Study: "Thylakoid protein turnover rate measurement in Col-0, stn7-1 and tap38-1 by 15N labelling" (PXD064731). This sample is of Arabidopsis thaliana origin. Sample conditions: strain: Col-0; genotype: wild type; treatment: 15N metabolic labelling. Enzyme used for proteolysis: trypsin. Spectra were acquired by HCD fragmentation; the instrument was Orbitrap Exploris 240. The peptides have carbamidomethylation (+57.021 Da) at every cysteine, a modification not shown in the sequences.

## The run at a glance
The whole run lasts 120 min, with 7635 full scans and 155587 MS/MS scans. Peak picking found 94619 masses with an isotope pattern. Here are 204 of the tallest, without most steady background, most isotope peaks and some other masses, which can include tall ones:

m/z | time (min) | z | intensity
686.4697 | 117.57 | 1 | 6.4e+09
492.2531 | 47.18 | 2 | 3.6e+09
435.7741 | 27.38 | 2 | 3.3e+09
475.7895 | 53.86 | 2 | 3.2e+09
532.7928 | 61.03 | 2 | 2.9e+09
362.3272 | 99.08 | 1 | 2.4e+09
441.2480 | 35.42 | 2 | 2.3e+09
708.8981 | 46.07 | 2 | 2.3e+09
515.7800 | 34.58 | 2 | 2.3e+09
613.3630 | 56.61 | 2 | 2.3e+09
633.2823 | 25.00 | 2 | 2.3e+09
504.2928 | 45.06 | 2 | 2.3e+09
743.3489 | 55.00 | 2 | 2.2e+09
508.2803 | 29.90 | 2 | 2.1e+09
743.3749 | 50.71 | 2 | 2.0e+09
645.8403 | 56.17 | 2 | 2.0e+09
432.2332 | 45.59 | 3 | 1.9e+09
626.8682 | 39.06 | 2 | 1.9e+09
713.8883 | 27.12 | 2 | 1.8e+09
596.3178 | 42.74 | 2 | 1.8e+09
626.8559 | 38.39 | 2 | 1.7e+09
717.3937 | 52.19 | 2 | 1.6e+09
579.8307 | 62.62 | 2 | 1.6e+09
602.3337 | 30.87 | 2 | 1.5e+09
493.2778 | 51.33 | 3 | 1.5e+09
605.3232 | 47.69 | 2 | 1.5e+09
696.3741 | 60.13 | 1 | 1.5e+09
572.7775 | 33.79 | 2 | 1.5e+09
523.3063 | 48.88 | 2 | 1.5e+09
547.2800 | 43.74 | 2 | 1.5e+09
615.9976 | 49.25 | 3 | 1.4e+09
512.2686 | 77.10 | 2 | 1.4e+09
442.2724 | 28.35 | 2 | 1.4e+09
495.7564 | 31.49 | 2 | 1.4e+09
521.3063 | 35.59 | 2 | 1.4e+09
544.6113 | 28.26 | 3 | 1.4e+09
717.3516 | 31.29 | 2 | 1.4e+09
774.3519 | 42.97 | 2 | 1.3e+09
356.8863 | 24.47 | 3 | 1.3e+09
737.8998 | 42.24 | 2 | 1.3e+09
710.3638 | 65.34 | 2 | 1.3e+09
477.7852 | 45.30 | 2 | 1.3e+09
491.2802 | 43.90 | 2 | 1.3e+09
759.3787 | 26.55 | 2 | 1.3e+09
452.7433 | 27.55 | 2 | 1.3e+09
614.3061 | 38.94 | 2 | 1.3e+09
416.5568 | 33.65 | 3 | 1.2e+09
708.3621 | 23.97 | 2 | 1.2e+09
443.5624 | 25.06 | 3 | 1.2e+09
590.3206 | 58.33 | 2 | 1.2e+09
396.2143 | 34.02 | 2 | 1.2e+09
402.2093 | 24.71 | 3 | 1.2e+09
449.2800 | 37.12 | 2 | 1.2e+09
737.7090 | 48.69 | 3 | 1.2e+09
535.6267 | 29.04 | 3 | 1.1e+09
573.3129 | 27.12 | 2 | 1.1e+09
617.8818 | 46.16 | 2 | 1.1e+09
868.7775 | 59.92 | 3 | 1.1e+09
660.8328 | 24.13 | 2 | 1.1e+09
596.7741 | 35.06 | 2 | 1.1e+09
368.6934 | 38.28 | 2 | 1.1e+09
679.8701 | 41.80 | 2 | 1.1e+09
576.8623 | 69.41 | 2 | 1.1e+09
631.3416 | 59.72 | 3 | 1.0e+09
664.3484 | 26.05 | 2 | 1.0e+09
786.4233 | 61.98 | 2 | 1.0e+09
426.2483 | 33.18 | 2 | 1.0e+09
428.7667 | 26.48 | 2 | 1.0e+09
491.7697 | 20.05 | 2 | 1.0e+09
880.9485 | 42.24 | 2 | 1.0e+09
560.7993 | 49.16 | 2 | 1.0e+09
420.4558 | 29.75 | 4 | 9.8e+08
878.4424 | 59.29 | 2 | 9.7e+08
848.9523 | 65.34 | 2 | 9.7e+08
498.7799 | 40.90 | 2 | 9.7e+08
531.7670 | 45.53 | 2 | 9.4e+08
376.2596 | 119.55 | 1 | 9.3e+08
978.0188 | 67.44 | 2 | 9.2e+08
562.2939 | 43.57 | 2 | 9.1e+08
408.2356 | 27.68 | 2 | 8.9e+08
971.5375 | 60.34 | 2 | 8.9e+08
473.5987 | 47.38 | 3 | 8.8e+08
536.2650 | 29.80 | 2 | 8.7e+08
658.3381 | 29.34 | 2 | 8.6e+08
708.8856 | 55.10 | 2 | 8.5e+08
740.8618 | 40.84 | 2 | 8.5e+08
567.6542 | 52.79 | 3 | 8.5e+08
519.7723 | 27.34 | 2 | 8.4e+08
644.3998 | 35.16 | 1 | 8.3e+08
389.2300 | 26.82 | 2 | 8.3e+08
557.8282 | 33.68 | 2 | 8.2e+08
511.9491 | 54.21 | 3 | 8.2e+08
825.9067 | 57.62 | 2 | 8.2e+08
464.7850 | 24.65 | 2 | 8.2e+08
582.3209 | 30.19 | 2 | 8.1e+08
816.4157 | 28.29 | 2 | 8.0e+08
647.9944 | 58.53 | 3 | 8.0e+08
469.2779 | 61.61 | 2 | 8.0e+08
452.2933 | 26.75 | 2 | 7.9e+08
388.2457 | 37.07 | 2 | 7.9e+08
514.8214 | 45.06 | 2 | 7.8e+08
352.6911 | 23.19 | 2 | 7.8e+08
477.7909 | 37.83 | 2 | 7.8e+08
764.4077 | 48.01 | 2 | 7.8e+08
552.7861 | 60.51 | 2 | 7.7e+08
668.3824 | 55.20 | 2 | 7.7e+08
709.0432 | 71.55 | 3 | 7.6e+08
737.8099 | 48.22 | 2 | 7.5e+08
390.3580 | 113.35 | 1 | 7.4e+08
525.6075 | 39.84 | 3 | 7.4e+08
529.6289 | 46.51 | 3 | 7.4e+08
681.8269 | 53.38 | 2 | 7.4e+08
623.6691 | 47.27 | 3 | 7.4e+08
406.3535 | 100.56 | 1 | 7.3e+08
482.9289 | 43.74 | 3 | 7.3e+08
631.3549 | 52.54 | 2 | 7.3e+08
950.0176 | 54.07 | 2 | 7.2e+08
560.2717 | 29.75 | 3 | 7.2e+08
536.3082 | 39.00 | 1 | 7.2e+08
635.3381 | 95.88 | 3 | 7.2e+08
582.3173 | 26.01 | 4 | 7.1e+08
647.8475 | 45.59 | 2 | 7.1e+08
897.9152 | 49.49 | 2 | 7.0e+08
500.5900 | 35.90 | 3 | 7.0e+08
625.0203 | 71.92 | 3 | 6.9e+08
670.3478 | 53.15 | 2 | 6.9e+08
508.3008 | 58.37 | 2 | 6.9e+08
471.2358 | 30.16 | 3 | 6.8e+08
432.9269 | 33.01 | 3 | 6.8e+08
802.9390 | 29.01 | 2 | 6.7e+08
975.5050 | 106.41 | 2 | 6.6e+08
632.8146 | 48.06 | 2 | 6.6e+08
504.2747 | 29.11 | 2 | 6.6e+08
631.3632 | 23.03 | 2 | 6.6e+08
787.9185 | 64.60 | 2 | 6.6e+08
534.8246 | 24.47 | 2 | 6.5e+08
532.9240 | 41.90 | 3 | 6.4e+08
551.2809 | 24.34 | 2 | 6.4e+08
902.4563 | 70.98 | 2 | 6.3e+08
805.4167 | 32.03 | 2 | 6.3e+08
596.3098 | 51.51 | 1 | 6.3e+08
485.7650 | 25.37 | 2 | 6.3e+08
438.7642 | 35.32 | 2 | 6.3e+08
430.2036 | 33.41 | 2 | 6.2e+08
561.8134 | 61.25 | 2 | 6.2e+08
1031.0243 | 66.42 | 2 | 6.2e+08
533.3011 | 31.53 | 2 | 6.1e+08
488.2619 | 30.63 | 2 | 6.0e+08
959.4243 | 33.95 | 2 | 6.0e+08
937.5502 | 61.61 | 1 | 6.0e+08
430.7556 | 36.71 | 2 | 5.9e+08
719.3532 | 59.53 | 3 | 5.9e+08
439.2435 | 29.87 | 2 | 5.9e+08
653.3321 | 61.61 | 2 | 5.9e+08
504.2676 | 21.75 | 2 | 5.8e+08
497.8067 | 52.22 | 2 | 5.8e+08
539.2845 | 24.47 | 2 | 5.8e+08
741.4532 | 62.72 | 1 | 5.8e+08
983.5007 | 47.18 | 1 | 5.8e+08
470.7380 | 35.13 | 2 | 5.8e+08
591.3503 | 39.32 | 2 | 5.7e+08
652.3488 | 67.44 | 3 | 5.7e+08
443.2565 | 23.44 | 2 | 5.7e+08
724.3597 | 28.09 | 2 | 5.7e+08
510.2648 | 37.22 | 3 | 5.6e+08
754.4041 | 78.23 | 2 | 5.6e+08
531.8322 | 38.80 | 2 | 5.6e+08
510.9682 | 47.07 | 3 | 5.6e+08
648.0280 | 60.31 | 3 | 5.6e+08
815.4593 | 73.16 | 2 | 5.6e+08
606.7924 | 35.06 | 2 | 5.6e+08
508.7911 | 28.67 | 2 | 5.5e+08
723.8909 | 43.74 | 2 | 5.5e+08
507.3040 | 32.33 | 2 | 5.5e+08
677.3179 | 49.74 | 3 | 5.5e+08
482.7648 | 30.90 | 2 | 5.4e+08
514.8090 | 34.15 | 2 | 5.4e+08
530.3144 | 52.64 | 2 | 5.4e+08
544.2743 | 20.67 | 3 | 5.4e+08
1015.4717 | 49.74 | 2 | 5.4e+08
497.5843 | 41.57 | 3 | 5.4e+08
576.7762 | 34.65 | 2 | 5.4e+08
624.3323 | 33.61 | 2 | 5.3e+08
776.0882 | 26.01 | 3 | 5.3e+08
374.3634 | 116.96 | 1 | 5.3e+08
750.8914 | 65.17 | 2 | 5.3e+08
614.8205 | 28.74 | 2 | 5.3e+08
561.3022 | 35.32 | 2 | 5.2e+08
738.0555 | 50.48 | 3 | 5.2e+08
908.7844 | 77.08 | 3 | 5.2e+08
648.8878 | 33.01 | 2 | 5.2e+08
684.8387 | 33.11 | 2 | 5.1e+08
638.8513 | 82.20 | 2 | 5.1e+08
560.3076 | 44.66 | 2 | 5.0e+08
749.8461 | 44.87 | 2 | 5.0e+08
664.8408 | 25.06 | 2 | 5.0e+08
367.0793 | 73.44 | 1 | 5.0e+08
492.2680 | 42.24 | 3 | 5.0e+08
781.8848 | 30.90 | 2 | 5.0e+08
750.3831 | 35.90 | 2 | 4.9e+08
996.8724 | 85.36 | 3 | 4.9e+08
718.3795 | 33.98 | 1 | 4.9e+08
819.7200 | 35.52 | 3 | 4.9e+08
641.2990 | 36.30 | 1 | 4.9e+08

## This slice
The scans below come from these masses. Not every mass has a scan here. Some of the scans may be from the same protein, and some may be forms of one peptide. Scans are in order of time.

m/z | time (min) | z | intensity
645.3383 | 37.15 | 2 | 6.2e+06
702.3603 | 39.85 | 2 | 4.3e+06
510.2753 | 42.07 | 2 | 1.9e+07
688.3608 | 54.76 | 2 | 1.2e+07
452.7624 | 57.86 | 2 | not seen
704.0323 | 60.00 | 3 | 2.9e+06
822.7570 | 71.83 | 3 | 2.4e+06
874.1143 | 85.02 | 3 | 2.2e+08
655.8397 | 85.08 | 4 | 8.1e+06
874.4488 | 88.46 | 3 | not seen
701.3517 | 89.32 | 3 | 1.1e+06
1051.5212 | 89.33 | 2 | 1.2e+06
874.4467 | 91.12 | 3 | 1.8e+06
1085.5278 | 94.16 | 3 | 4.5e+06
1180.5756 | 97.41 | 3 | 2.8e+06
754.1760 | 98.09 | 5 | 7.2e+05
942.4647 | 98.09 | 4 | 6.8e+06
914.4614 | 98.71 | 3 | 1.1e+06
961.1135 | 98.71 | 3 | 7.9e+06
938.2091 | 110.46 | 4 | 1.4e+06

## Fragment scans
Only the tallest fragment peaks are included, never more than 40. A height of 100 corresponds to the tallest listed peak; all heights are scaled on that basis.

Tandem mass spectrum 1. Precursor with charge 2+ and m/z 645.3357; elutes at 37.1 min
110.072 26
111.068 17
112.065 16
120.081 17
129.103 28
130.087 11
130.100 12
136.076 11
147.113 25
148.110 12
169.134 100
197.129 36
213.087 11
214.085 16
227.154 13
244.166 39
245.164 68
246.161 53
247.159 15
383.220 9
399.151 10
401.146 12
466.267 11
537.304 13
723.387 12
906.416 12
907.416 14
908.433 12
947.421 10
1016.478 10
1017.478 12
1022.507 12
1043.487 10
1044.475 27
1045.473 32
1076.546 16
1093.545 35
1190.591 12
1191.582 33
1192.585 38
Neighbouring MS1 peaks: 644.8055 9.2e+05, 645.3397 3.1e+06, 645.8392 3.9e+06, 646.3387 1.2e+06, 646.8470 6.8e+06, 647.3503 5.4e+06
Marked peaks:
120.081  Imm-F
129.103  y1-18
130.087  y1-17
147.113  y1
169.134  a2
197.129  b2
466.267  y4
537.304  y5
723.387  y6
1022.507  y9
1093.545  y10
Sequence: PVANNAWAFATK
Conf.: 0.99
From: Chlorophyll a-b binding protein 3, chloroplastic (LHCB3, Q9S7M0)

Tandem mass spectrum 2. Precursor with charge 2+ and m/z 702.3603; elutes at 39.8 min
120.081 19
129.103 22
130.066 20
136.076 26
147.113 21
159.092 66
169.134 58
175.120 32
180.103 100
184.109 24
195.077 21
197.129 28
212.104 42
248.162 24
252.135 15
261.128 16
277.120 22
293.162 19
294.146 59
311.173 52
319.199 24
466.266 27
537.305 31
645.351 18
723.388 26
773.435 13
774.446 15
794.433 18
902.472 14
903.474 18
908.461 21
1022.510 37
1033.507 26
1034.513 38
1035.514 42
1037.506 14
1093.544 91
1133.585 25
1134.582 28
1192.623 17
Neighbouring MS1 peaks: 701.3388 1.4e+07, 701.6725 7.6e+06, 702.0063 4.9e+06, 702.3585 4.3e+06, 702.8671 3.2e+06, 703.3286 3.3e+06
Against scan 1, this peptide measures about 114.05 Da heavier. Recurring here: that scan's y1, y4, y5, y6, y9 and y10. Shifted by that mass: scan 1's b2 to 311.173 (b3 here).
Marked peaks:
120.081  Imm-F
129.103  y1-18
147.113  y1
159.092  Imm-W
169.134  int(PV-28)
184.109  a2
195.077  b2-17
197.129  int(PV)
212.104  b2
248.162  y2
293.162  b3-18
294.146  b3-17
311.173  b3
319.199  y3
466.266  y4
537.305  y5
723.388  y6
794.433  y7
908.461  y8
1022.510  y9
1093.544  y10
1192.623  y11
Sequence: NPVANNAWAFATK
Conf.: 0.99
From: Chlorophyll a-b binding protein 3, chloroplastic (LHCB3, Q9S7M0)

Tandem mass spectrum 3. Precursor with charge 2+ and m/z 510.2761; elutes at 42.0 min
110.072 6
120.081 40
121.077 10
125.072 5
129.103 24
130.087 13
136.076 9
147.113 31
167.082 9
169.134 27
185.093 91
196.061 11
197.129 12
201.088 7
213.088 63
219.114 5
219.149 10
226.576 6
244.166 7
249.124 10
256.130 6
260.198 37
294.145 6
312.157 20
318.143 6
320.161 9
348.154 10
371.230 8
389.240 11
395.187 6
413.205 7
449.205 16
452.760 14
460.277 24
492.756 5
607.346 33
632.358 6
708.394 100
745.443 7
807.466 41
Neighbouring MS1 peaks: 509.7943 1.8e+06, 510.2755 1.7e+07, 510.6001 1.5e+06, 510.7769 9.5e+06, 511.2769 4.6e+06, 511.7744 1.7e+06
Marked peaks:
120.081  Imm-F
129.103  y1-18
130.087  y1-17
147.113  y1
169.134  int(PV-28)
185.093  a2
197.129  int(PV)
201.088  int(AE)
213.088  b2
219.114  int(FA)
249.124  int(TF)
260.198  y2
294.145  b3-18
312.157  b3
320.161  int(TFA)
348.154  int(FAE)
371.230  y3-18
389.240  y3
413.205  b4
449.205  int(TFAE)
452.760  y8^2
460.277  y4
607.346  y5
708.394  y6
807.466  y7
Sequence: DPVTFAELK
Conf.: 0.99
From: Chlorophyll a-b binding protein 3, chloroplastic (LHCB3, Q9S7M0)

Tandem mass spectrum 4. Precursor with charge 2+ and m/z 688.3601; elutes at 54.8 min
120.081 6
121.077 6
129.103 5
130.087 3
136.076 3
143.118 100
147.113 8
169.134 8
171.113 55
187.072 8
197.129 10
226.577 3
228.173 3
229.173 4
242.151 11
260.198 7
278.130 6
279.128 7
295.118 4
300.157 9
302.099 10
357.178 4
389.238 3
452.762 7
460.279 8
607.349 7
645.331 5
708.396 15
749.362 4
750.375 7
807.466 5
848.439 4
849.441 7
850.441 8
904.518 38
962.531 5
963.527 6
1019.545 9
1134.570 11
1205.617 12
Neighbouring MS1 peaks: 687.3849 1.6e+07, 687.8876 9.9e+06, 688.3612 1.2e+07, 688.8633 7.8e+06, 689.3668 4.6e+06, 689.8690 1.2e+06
Against scan 3, this peptide measures about 356.17 Da heavier. Recurring here: that scan's y1, y2, y3, y4, y5, y6, y7 and y8^2.
Marked peaks:
120.081  Imm-F
129.103  y1-18
130.087  y1-17
143.118  a2
147.113  y1
169.134  int(PV-28)
171.113  b2
187.072  int(AD)
197.129  int(PV)
242.151  b3
260.198  y2
300.157  int(LAD)
302.099  int(ADD)
357.178  b4
389.238  y3
452.762  y8^2
460.279  y4
607.349  y5
645.331  int(PVTFAE)
708.396  y6
807.466  y7
904.518  y8
1019.545  y9
1134.570  y10
1205.617  y11
Sequence: GLADDPVTFAELK
Conf.: 0.99
From: Chlorophyll a-b binding protein 3, chloroplastic (LHCB3, Q9S7M0)

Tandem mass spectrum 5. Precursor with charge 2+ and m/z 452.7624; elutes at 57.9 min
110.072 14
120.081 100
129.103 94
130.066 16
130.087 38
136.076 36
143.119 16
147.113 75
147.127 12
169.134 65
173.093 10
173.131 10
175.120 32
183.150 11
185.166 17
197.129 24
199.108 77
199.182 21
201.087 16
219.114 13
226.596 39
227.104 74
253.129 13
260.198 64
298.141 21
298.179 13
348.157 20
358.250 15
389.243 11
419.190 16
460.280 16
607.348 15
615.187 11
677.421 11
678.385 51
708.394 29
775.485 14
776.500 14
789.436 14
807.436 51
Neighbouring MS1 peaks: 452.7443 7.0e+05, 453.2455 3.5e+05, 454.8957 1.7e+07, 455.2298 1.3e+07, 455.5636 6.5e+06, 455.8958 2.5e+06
Against scan 3, the neutral mass is about 115.03 Da lighter. The peaks in common include that scan's y1, y2, y3, y4, y5 and y6. Moved by the same mass: scan 3's b3 to 197.129 (b2 here), b4 to 298.179 (b3 here).
Marked peaks:
120.081  Imm-F
129.103  y1-18
130.087  y1-17
147.113  y1
169.134  a2
197.129  b2
260.198  y2
298.179  b3
348.157  int(FAE)
389.243  y3
460.280  y4
607.348  y5
708.394  y6
Sequence: PVTFAELK
Conf.: 0.99
From: Chlorophyll a-b binding protein 3, chloroplastic (LHCB3, Q9S7M0)

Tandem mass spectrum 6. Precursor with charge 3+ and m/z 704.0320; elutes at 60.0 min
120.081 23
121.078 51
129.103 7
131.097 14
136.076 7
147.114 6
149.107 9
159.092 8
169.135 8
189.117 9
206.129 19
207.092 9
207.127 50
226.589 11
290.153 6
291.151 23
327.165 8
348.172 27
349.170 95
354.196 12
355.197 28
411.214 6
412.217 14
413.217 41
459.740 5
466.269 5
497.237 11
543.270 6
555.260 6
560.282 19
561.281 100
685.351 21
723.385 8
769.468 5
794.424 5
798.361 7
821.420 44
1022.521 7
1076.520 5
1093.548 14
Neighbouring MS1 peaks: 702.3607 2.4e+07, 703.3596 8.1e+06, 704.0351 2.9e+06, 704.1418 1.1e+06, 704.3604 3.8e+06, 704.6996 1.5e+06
Against scan 2, this peptide measures about 706.37 Da heavier. Shared peaks include that scan's y1, y4, y6, y7, y9 and y10.
Marked peaks:
120.081  Imm-F
129.103  y1-18
147.114  y1
159.092  Imm-W
290.153  int(AFA)
354.196  b6^2
411.214  b7^2
459.740  b8^2
466.269  y4
685.351  b13-18^2
723.385  y6
794.424  y7
821.420  b7
1022.521  y9
1076.520  y10-17
1093.548  y10
Sequence: LLDHLDNPVANNAWAFATK
Conf.: 0.99
From: Chlorophyll a-b binding protein 3, chloroplastic (LHCB3, Q9S7M0)

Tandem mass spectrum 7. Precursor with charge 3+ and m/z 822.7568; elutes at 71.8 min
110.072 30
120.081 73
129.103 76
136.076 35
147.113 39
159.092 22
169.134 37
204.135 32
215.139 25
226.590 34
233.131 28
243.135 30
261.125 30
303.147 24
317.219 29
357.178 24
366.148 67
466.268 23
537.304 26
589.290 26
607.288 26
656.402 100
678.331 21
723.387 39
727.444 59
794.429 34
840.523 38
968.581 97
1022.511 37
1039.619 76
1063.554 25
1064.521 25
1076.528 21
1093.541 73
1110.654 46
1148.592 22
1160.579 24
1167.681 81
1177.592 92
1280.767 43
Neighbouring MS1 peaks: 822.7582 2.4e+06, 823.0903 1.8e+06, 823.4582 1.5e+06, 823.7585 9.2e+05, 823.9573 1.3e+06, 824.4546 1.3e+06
Compared with scan 6, this peptide measures about 356.17 Da heavier. Shared peaks include that scan's y1, y4, y6, y7, y9 and y10. Shifted by that mass: scan 6's b7 to 1177.592 (b10 here).
Marked peaks:
110.072  Imm-H
120.081  Imm-F
129.103  y1-18
147.113  y1
159.092  Imm-W
215.139  a2
243.135  b2
357.178  b3
466.268  y4
537.304  y5
723.387  y6
794.429  y7
1022.511  y9
1063.554  b9
1076.528  y10-17
1093.541  y10
1160.579  b21^2
1177.592  b10
Sequence: LENLLDHLDNPVANNAWAFATK
Conf.: 0.99
From: Chlorophyll a-b binding protein 3, chloroplastic (LHCB3, Q9S7M0)

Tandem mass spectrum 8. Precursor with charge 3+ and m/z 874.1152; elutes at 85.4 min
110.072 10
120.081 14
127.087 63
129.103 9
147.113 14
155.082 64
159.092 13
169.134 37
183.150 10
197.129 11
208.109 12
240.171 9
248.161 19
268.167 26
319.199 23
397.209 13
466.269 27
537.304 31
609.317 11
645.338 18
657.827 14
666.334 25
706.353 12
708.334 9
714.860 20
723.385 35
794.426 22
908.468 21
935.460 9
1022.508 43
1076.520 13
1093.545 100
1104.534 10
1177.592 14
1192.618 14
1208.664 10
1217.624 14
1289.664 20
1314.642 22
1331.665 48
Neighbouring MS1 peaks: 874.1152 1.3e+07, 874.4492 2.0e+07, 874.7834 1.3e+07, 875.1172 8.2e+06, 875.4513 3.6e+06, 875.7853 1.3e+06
Compared with scan 7, the neutral mass is about 154.08 Da heavier. Shared peaks include scan 7's y1, y4, y5, y6, y7, y9 and y10. Moved by the same mass: that scan's b2 to 397.209 (b4 here), b9 to 1217.624 (b11 here), b10 to 1331.665 (b12 here).
Marked peaks:
110.072  Imm-H
120.081  Imm-F
127.087  a2
129.103  y1-18
147.113  y1
155.082  b2
159.092  Imm-W
169.134  int(PV-28)
197.129  int(PV)
240.171  a3
248.161  y2
268.167  b3
319.199  y3
397.209  b4
466.269  y4
537.304  y5
609.317  b11^2
645.338  y12^2
657.827  b12-17^2
666.334  b12^2
706.353  y6-17
714.860  b13^2
723.385  y6
794.426  y7
908.468  y8
1022.508  y9
1076.520  y10-17
1093.545  y10
1192.618  y11
1217.624  b11
1289.664  y12
1314.642  b12-17
1331.665  b12
Sequence: GPLENLLDHLDNPVANNAWAFATK
Conf.: 0.99
From: Chlorophyll a-b binding protein 3, chloroplastic (LHCB3, Q9S7M0)

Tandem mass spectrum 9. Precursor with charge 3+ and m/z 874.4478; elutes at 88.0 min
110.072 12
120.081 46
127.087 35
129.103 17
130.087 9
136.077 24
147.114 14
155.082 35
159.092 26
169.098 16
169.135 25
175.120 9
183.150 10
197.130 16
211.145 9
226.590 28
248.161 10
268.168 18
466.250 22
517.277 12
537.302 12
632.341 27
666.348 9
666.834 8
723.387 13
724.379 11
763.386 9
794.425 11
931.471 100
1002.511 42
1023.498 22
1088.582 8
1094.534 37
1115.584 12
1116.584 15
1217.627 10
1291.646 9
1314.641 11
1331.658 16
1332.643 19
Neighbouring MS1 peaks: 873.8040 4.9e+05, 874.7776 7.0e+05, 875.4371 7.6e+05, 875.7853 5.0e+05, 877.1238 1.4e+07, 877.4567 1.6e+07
Marked peaks:
110.072  Imm-H
120.081  Imm-F
127.087  a2
129.103  y1-18
130.087  y1-17
147.114  y1
155.082  b2
159.092  Imm-W
169.135  int(PV-28)
183.150  int(PL-28)
197.130  int(PV)
211.145  int(PL)
248.161  y2
268.168  b3
537.302  y5
666.348  b12^2
723.387  y6
794.425  y7
1023.498  y9
1094.534  y10
1217.627  b11
1314.641  b12-17
1331.658  b12
Sequence: GPLENLLDHLDNPVANN(deam)AWAFATK
Conf.: 0.50
Close rivals: GPLENLLDHLDNPVAN(deam)NAWAFATK, probability 0.40
Too few site-determining ions to place the modification firmly.
From: Chlorophyll a-b binding protein 3, chloroplastic (LHCB3, Q9S7M0)

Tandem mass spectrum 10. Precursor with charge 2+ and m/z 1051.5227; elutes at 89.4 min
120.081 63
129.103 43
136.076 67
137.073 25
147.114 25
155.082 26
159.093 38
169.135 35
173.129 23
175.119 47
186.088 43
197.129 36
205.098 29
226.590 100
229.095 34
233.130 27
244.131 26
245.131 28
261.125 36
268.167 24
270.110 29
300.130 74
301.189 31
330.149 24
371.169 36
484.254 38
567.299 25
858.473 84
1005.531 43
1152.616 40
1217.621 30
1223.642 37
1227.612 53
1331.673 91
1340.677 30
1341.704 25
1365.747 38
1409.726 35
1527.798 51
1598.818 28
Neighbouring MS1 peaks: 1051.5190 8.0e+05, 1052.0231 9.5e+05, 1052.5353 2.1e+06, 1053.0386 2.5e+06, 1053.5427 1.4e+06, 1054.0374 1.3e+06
Compared with scan 8, this peptide measures about 518.29 Da lighter. Shared peaks include scan 8's b2, b3, b11 and b12. Moved by the same mass: scan 8's y6 to 205.098 (y1 here).
Marked peaks:
137.073  b2-18
155.082  b2
159.093  Imm-W
205.098  y1
268.167  b3
300.130  int(ANN)
371.169  int(ANNA)
1217.621  b11
1331.673  b12
1527.798  b14
1598.818  b15
Sequence: GPLENLLDHLDNPVANNAW
Conf.: 0.85
From: Chlorophyll a-b binding protein 3, chloroplastic (LHCB3, Q9S7M0)

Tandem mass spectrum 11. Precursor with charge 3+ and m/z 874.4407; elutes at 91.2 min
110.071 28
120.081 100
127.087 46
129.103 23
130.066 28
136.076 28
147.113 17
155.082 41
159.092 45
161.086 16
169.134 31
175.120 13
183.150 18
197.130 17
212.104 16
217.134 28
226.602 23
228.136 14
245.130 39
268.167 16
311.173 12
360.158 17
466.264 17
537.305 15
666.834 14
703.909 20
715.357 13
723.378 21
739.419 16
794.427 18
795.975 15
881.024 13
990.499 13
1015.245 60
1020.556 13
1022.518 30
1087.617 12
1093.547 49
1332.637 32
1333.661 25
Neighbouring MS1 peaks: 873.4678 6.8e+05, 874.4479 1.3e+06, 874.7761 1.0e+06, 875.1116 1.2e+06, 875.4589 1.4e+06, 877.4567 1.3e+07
Relative to scan 8, the neutral mass is about 0.98 Da heavier. Recurring here: that scan's b3, y1, y4, y5, y6, y7, y9 and y10. Shifted by that mass, divided by the ion's charge: scan 8's b12 to 1332.637, b12^2 to 666.834, b13^2 to 715.357.
Marked peaks:
110.071  Imm-H
120.081  Imm-F
127.087  a2
129.103  y1-18
147.113  y1
155.082  b2
159.092  Imm-W
169.134  int(PV-28)
197.130  int(PV)
212.104  int(NP)
268.167  b3
311.173  int(NPV)
466.264  y4
537.305  y5
666.834  b12^2
715.357  b13^2
723.378  y6
794.427  y7
990.499  b9
1022.518  y9
1093.547  y10
1332.637  b12
Sequence: GPLEN(deam)LLDHLDNPVANNAWAFATK
Conf.: 0.80
Close rivals: GPLENLLDHLDN(deam)PVANNAWAFATK, probability 0.10
Too few site-determining ions to place the modification firmly.
From: Chlorophyll a-b binding protein 3, chloroplastic (LHCB3, Q9S7M0)

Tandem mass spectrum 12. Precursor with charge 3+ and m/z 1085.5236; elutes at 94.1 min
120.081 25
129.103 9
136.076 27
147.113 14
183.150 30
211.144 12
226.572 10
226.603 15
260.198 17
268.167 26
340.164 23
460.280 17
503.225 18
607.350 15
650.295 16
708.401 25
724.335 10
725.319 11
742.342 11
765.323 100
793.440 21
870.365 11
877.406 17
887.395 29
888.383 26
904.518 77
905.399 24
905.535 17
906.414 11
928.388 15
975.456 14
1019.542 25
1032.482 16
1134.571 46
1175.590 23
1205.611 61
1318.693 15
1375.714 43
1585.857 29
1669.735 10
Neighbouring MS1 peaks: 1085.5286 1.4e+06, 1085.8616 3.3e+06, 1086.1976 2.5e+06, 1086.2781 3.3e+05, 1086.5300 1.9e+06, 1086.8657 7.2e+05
Relative to scan 4, this peptide measures about 1878.84 Da heavier. Recurring here: that scan's y2, y4, y5, y6, y8, y9, y10 and y11.
Marked peaks:
120.081  Imm-F
129.103  a2
136.076  Imm-Y
147.113  y1
183.150  int(PL-28)
211.144  int(PL)
260.198  y2
268.167  int(PLG)
340.164  int(PGGQ)
460.280  y4
503.225  int(PGGQY)
607.350  y5
650.295  int(PGGQYF)
708.401  y6
724.335  b8-18
725.319  b8-17
742.342  b8
793.440  y15^2
877.406  a9
887.395  b9-18
888.383  b9-17
904.518  y8
905.399  b9
1019.542  y9
1134.571  y10
1175.590  y22^2
1205.611  y11
1318.693  y12
1375.714  y13
1585.857  y15
1669.735  b16
Sequence: GVGEGNDLYPGGQYFDPLGLADDPVTFAELK
Conf.: 0.90
From: Chlorophyll a-b binding protein 3, chloroplastic (LHCB3, Q9S7M0)

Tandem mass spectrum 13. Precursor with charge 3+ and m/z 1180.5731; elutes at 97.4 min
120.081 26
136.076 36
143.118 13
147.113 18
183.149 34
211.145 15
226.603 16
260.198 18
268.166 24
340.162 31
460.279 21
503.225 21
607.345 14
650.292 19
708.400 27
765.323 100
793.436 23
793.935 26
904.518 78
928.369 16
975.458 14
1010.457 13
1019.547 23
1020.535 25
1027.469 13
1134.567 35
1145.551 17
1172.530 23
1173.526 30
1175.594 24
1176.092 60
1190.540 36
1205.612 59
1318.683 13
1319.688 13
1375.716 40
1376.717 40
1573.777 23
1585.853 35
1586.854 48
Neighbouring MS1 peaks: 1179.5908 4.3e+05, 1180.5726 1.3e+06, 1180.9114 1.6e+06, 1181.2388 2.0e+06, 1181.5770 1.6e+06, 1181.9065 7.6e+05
Relative to scan 12, the neutral mass is about 285.15 Da heavier. Recurring here: that scan's y9, y10, y11, y12, y13, y15, y15^2 and y22^2. Shifted by that mass: scan 12's b8 to 1027.469 (b11 here), b9 to 1190.540 (b12 here).
Marked peaks:
120.081  Imm-F
136.076  Imm-Y
143.118  a2
147.113  y1
183.149  int(PL-28)
211.145  int(PL)
260.198  y2
268.166  int(PLG)
340.162  int(PGGQ)
460.279  y4
503.225  int(PGGQY)
607.345  y5
650.292  int(PGGQYF)
708.400  y6
793.436  y15^2
793.935  y15^2 iso1
904.518  y8
1010.457  b11-17
1019.547  y9
1027.469  b11
1134.567  y10
1172.530  b12-18
1173.526  b12-17
1175.594  y22^2
1176.092  y22^2 iso1
1190.540  b12
1205.612  y11
1318.683  y12
1319.688  y12 iso1
1375.716  y13
1376.717  y13 iso1
1585.853  y15
1586.854  y15 iso1
Sequence: GLDGVGEGNDLYPGGQYFDPLGLADDPVTFAELK
Conf.: 0.90
From: Chlorophyll a-b binding protein 3, chloroplastic (LHCB3, Q9S7M0)

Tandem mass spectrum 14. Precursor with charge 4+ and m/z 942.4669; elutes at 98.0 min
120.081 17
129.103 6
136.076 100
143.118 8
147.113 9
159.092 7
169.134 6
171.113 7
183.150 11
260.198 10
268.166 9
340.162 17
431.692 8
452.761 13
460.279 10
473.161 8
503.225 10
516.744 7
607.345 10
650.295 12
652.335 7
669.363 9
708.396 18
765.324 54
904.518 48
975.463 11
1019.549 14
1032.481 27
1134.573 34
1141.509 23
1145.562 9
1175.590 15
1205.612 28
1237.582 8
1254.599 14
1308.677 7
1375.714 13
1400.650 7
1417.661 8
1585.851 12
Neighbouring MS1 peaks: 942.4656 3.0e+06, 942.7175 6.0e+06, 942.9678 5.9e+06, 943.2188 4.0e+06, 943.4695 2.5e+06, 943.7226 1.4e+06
Relative to scan 13, the neutral mass is about 227.14 Da heavier. The peaks in common include scan 13's y6, y8, y9, y10, y11, y13, y15 and y22^2. Shifted by that mass: that scan's b11 to 1254.599 (b13 here), b12 to 1417.661 (b14 here).
Marked peaks:
120.081  Imm-F
129.103  y1-18
136.076  Imm-Y
143.118  int(GL-28)
147.113  y1
171.113  int(GL)
260.198  y2
268.166  int(PLG)
340.162  int(PGGQ)
452.761  y8^2
460.279  y4
503.225  int(PGGQY)
607.345  y5
650.295  int(PGGQYF)
652.335  b7-17
669.363  b7
708.396  y6
904.518  y8
1019.549  y9
1134.573  y10
1141.509  b12
1175.590  y22^2
1205.612  y11
1237.582  b13-17
1254.599  b13
1375.714  y13
1400.650  b14-17
1417.661  b14
1585.851  y15
Sequence: INGLDGVGEGNDLYPGGQYFDPLGLADDPVTFAELK
Conf.: 0.90
From: Chlorophyll a-b binding protein 3, chloroplastic (LHCB3, Q9S7M0)

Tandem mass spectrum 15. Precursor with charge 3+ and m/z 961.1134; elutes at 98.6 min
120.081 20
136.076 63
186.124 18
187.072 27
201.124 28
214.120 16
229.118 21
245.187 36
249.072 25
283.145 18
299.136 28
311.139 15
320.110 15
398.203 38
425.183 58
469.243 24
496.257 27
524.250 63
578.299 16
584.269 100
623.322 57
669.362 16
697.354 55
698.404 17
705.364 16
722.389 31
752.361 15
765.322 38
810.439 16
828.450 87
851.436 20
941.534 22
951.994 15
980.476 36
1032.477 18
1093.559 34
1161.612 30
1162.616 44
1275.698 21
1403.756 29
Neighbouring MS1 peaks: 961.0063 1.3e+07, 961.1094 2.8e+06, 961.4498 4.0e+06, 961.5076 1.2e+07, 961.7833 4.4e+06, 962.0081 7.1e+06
Marked peaks:
120.081  Imm-F
136.076  Imm-Y
249.072  y2
320.110  y3
669.362  b7
Sequence: INGLDGVGEGNDLYPGGQYFDPLGLADD
Conf.: 0.55
From: Chlorophyll a-b binding protein 3, chloroplastic (LHCB3, Q9S7M0), if the peptide is right

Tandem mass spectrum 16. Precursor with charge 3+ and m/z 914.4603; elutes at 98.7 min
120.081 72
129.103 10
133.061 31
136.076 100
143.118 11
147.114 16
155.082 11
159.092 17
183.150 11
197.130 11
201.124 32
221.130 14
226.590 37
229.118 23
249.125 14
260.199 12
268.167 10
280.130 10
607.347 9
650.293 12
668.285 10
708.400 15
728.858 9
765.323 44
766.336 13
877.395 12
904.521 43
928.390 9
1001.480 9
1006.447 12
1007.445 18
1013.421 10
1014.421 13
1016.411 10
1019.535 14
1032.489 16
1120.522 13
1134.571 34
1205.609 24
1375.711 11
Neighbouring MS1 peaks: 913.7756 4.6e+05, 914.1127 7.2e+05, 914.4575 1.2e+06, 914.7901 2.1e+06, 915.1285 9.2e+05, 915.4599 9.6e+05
Relative to scan 12, this peptide measures about 513.19 Da lighter. The peaks in common include that scan's y2, y5, y6, y8, y9, y10, y11 and y13.
Marked peaks:
120.081  Imm-F
129.103  y1-18
136.076  Imm-Y
147.114  y1
155.082  int(PG)
197.130  int(PV)
201.124  a2
221.130  int(TF-28)
229.118  b2
249.125  int(TF)
260.199  y2
268.167  int(PLG)
607.347  y5
650.293  int(PGGQYF)
708.400  y6
904.521  y8
1019.535  y9
1134.571  y10
1205.609  y11
1375.711  y13
Sequence: DLYPGGQYFDPLGLADDPVTFAELK
Conf.: 0.90
From: Chlorophyll a-b binding protein 3, chloroplastic (LHCB3, Q9S7M0)

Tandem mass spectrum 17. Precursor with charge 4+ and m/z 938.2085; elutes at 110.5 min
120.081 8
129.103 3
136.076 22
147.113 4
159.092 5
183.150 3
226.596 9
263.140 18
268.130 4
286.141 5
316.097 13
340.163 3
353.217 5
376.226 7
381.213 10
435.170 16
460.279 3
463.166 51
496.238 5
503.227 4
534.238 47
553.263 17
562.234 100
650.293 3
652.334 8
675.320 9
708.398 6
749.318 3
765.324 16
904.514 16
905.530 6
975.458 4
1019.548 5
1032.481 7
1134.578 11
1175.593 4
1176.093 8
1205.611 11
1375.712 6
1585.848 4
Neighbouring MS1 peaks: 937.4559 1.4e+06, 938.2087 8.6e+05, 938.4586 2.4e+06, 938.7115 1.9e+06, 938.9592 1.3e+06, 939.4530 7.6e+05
Marked peaks:
120.081  Imm-F
129.103  y1-18
136.076  Imm-Y
147.113  y1
268.130  b3
286.141  int(GLD)
340.163  int(PGGQ)
353.217  a4
381.213  b4
460.279  y4
496.238  b5
503.227  int(PGGQY)
553.263  b6
650.293  int(PGGQYF)
652.334  b7
708.398  y6
904.514  y8
1019.548  y9
1134.578  y10
1175.593  y22^2
1176.093  y22^2 iso1
1205.611  y11
1375.712  y13
1585.848  y15
Sequence: IN(-nh3)GLDGVGEGNDLYPGGQYFDPLGLADDPVTFAELK
Conf.: 0.40
From: Chlorophyll a-b binding protein 3, chloroplastic (LHCB3, Q9S7M0), if the peptide is right

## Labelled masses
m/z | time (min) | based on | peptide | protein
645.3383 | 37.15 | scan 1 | PVANNAWAFATK | LHCB3
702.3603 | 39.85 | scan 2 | NPVANNAWAFATK | LHCB3
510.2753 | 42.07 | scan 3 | DPVTFAELK | LHCB3
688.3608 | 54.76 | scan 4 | GLADDPVTFAELK | LHCB3
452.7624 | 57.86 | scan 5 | PVTFAELK | LHCB3
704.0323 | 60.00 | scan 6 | LLDHLDNPVANNAWAFATK | LHCB3
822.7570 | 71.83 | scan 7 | LENLLDHLDNPVANNAWAFATK | LHCB3
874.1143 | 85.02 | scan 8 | GPLENLLDHLDNPVANNAWAFATK | LHCB3
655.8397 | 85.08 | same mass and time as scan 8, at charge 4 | GPLENLLDHLDNPVANNAWAFATK | LHCB3
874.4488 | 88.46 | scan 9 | GPLENLLDHLDNPVANN(deam)AWAFATK (site uncertain) | LHCB3
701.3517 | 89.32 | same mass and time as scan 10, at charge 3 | GPLENLLDHLDNPVANNAW | LHCB3
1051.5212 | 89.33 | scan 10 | GPLENLLDHLDNPVANNAW | LHCB3
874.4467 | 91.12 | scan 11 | GPLEN(deam)LLDHLDNPVANNAWAFATK (site uncertain) | LHCB3
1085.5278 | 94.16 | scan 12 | GVGEGNDLYPGGQYFDPLGLADDPVTFAELK | LHCB3
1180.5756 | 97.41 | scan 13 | GLDGVGEGNDLYPGGQYFDPLGLADDPVTFAELK | LHCB3
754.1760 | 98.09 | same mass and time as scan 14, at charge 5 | INGLDGVGEGNDLYPGGQYFDPLGLADDPVTFAELK | LHCB3
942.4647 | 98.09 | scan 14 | INGLDGVGEGNDLYPGGQYFDPLGLADDPVTFAELK | LHCB3
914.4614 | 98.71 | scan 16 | DLYPGGQYFDPLGLADDPVTFAELK | LHCB3
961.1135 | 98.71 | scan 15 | INGLDGVGEGNDLYPGGQYFDPLGLADD (uncertain) | LHCB3, if the peptide is right
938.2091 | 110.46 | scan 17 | IN(-nh3)GLDGVGEGNDLYPGGQYFDPLGLADDPVTFAELK (only a guess) | LHCB3, if the peptide is right

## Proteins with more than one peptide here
- Scans 1, 2, 3, 4, 5, 6, 7, 8, 9, 10, 11, 12, 13, 14 and 16: 13 peptides of Chlorophyll a-b binding protein 3, chloroplastic (LHCB3, Q9S7M0). These scans cover residues 175-210 and 237-260 of its 265 residues. Scans 15 and 17 may belong here too.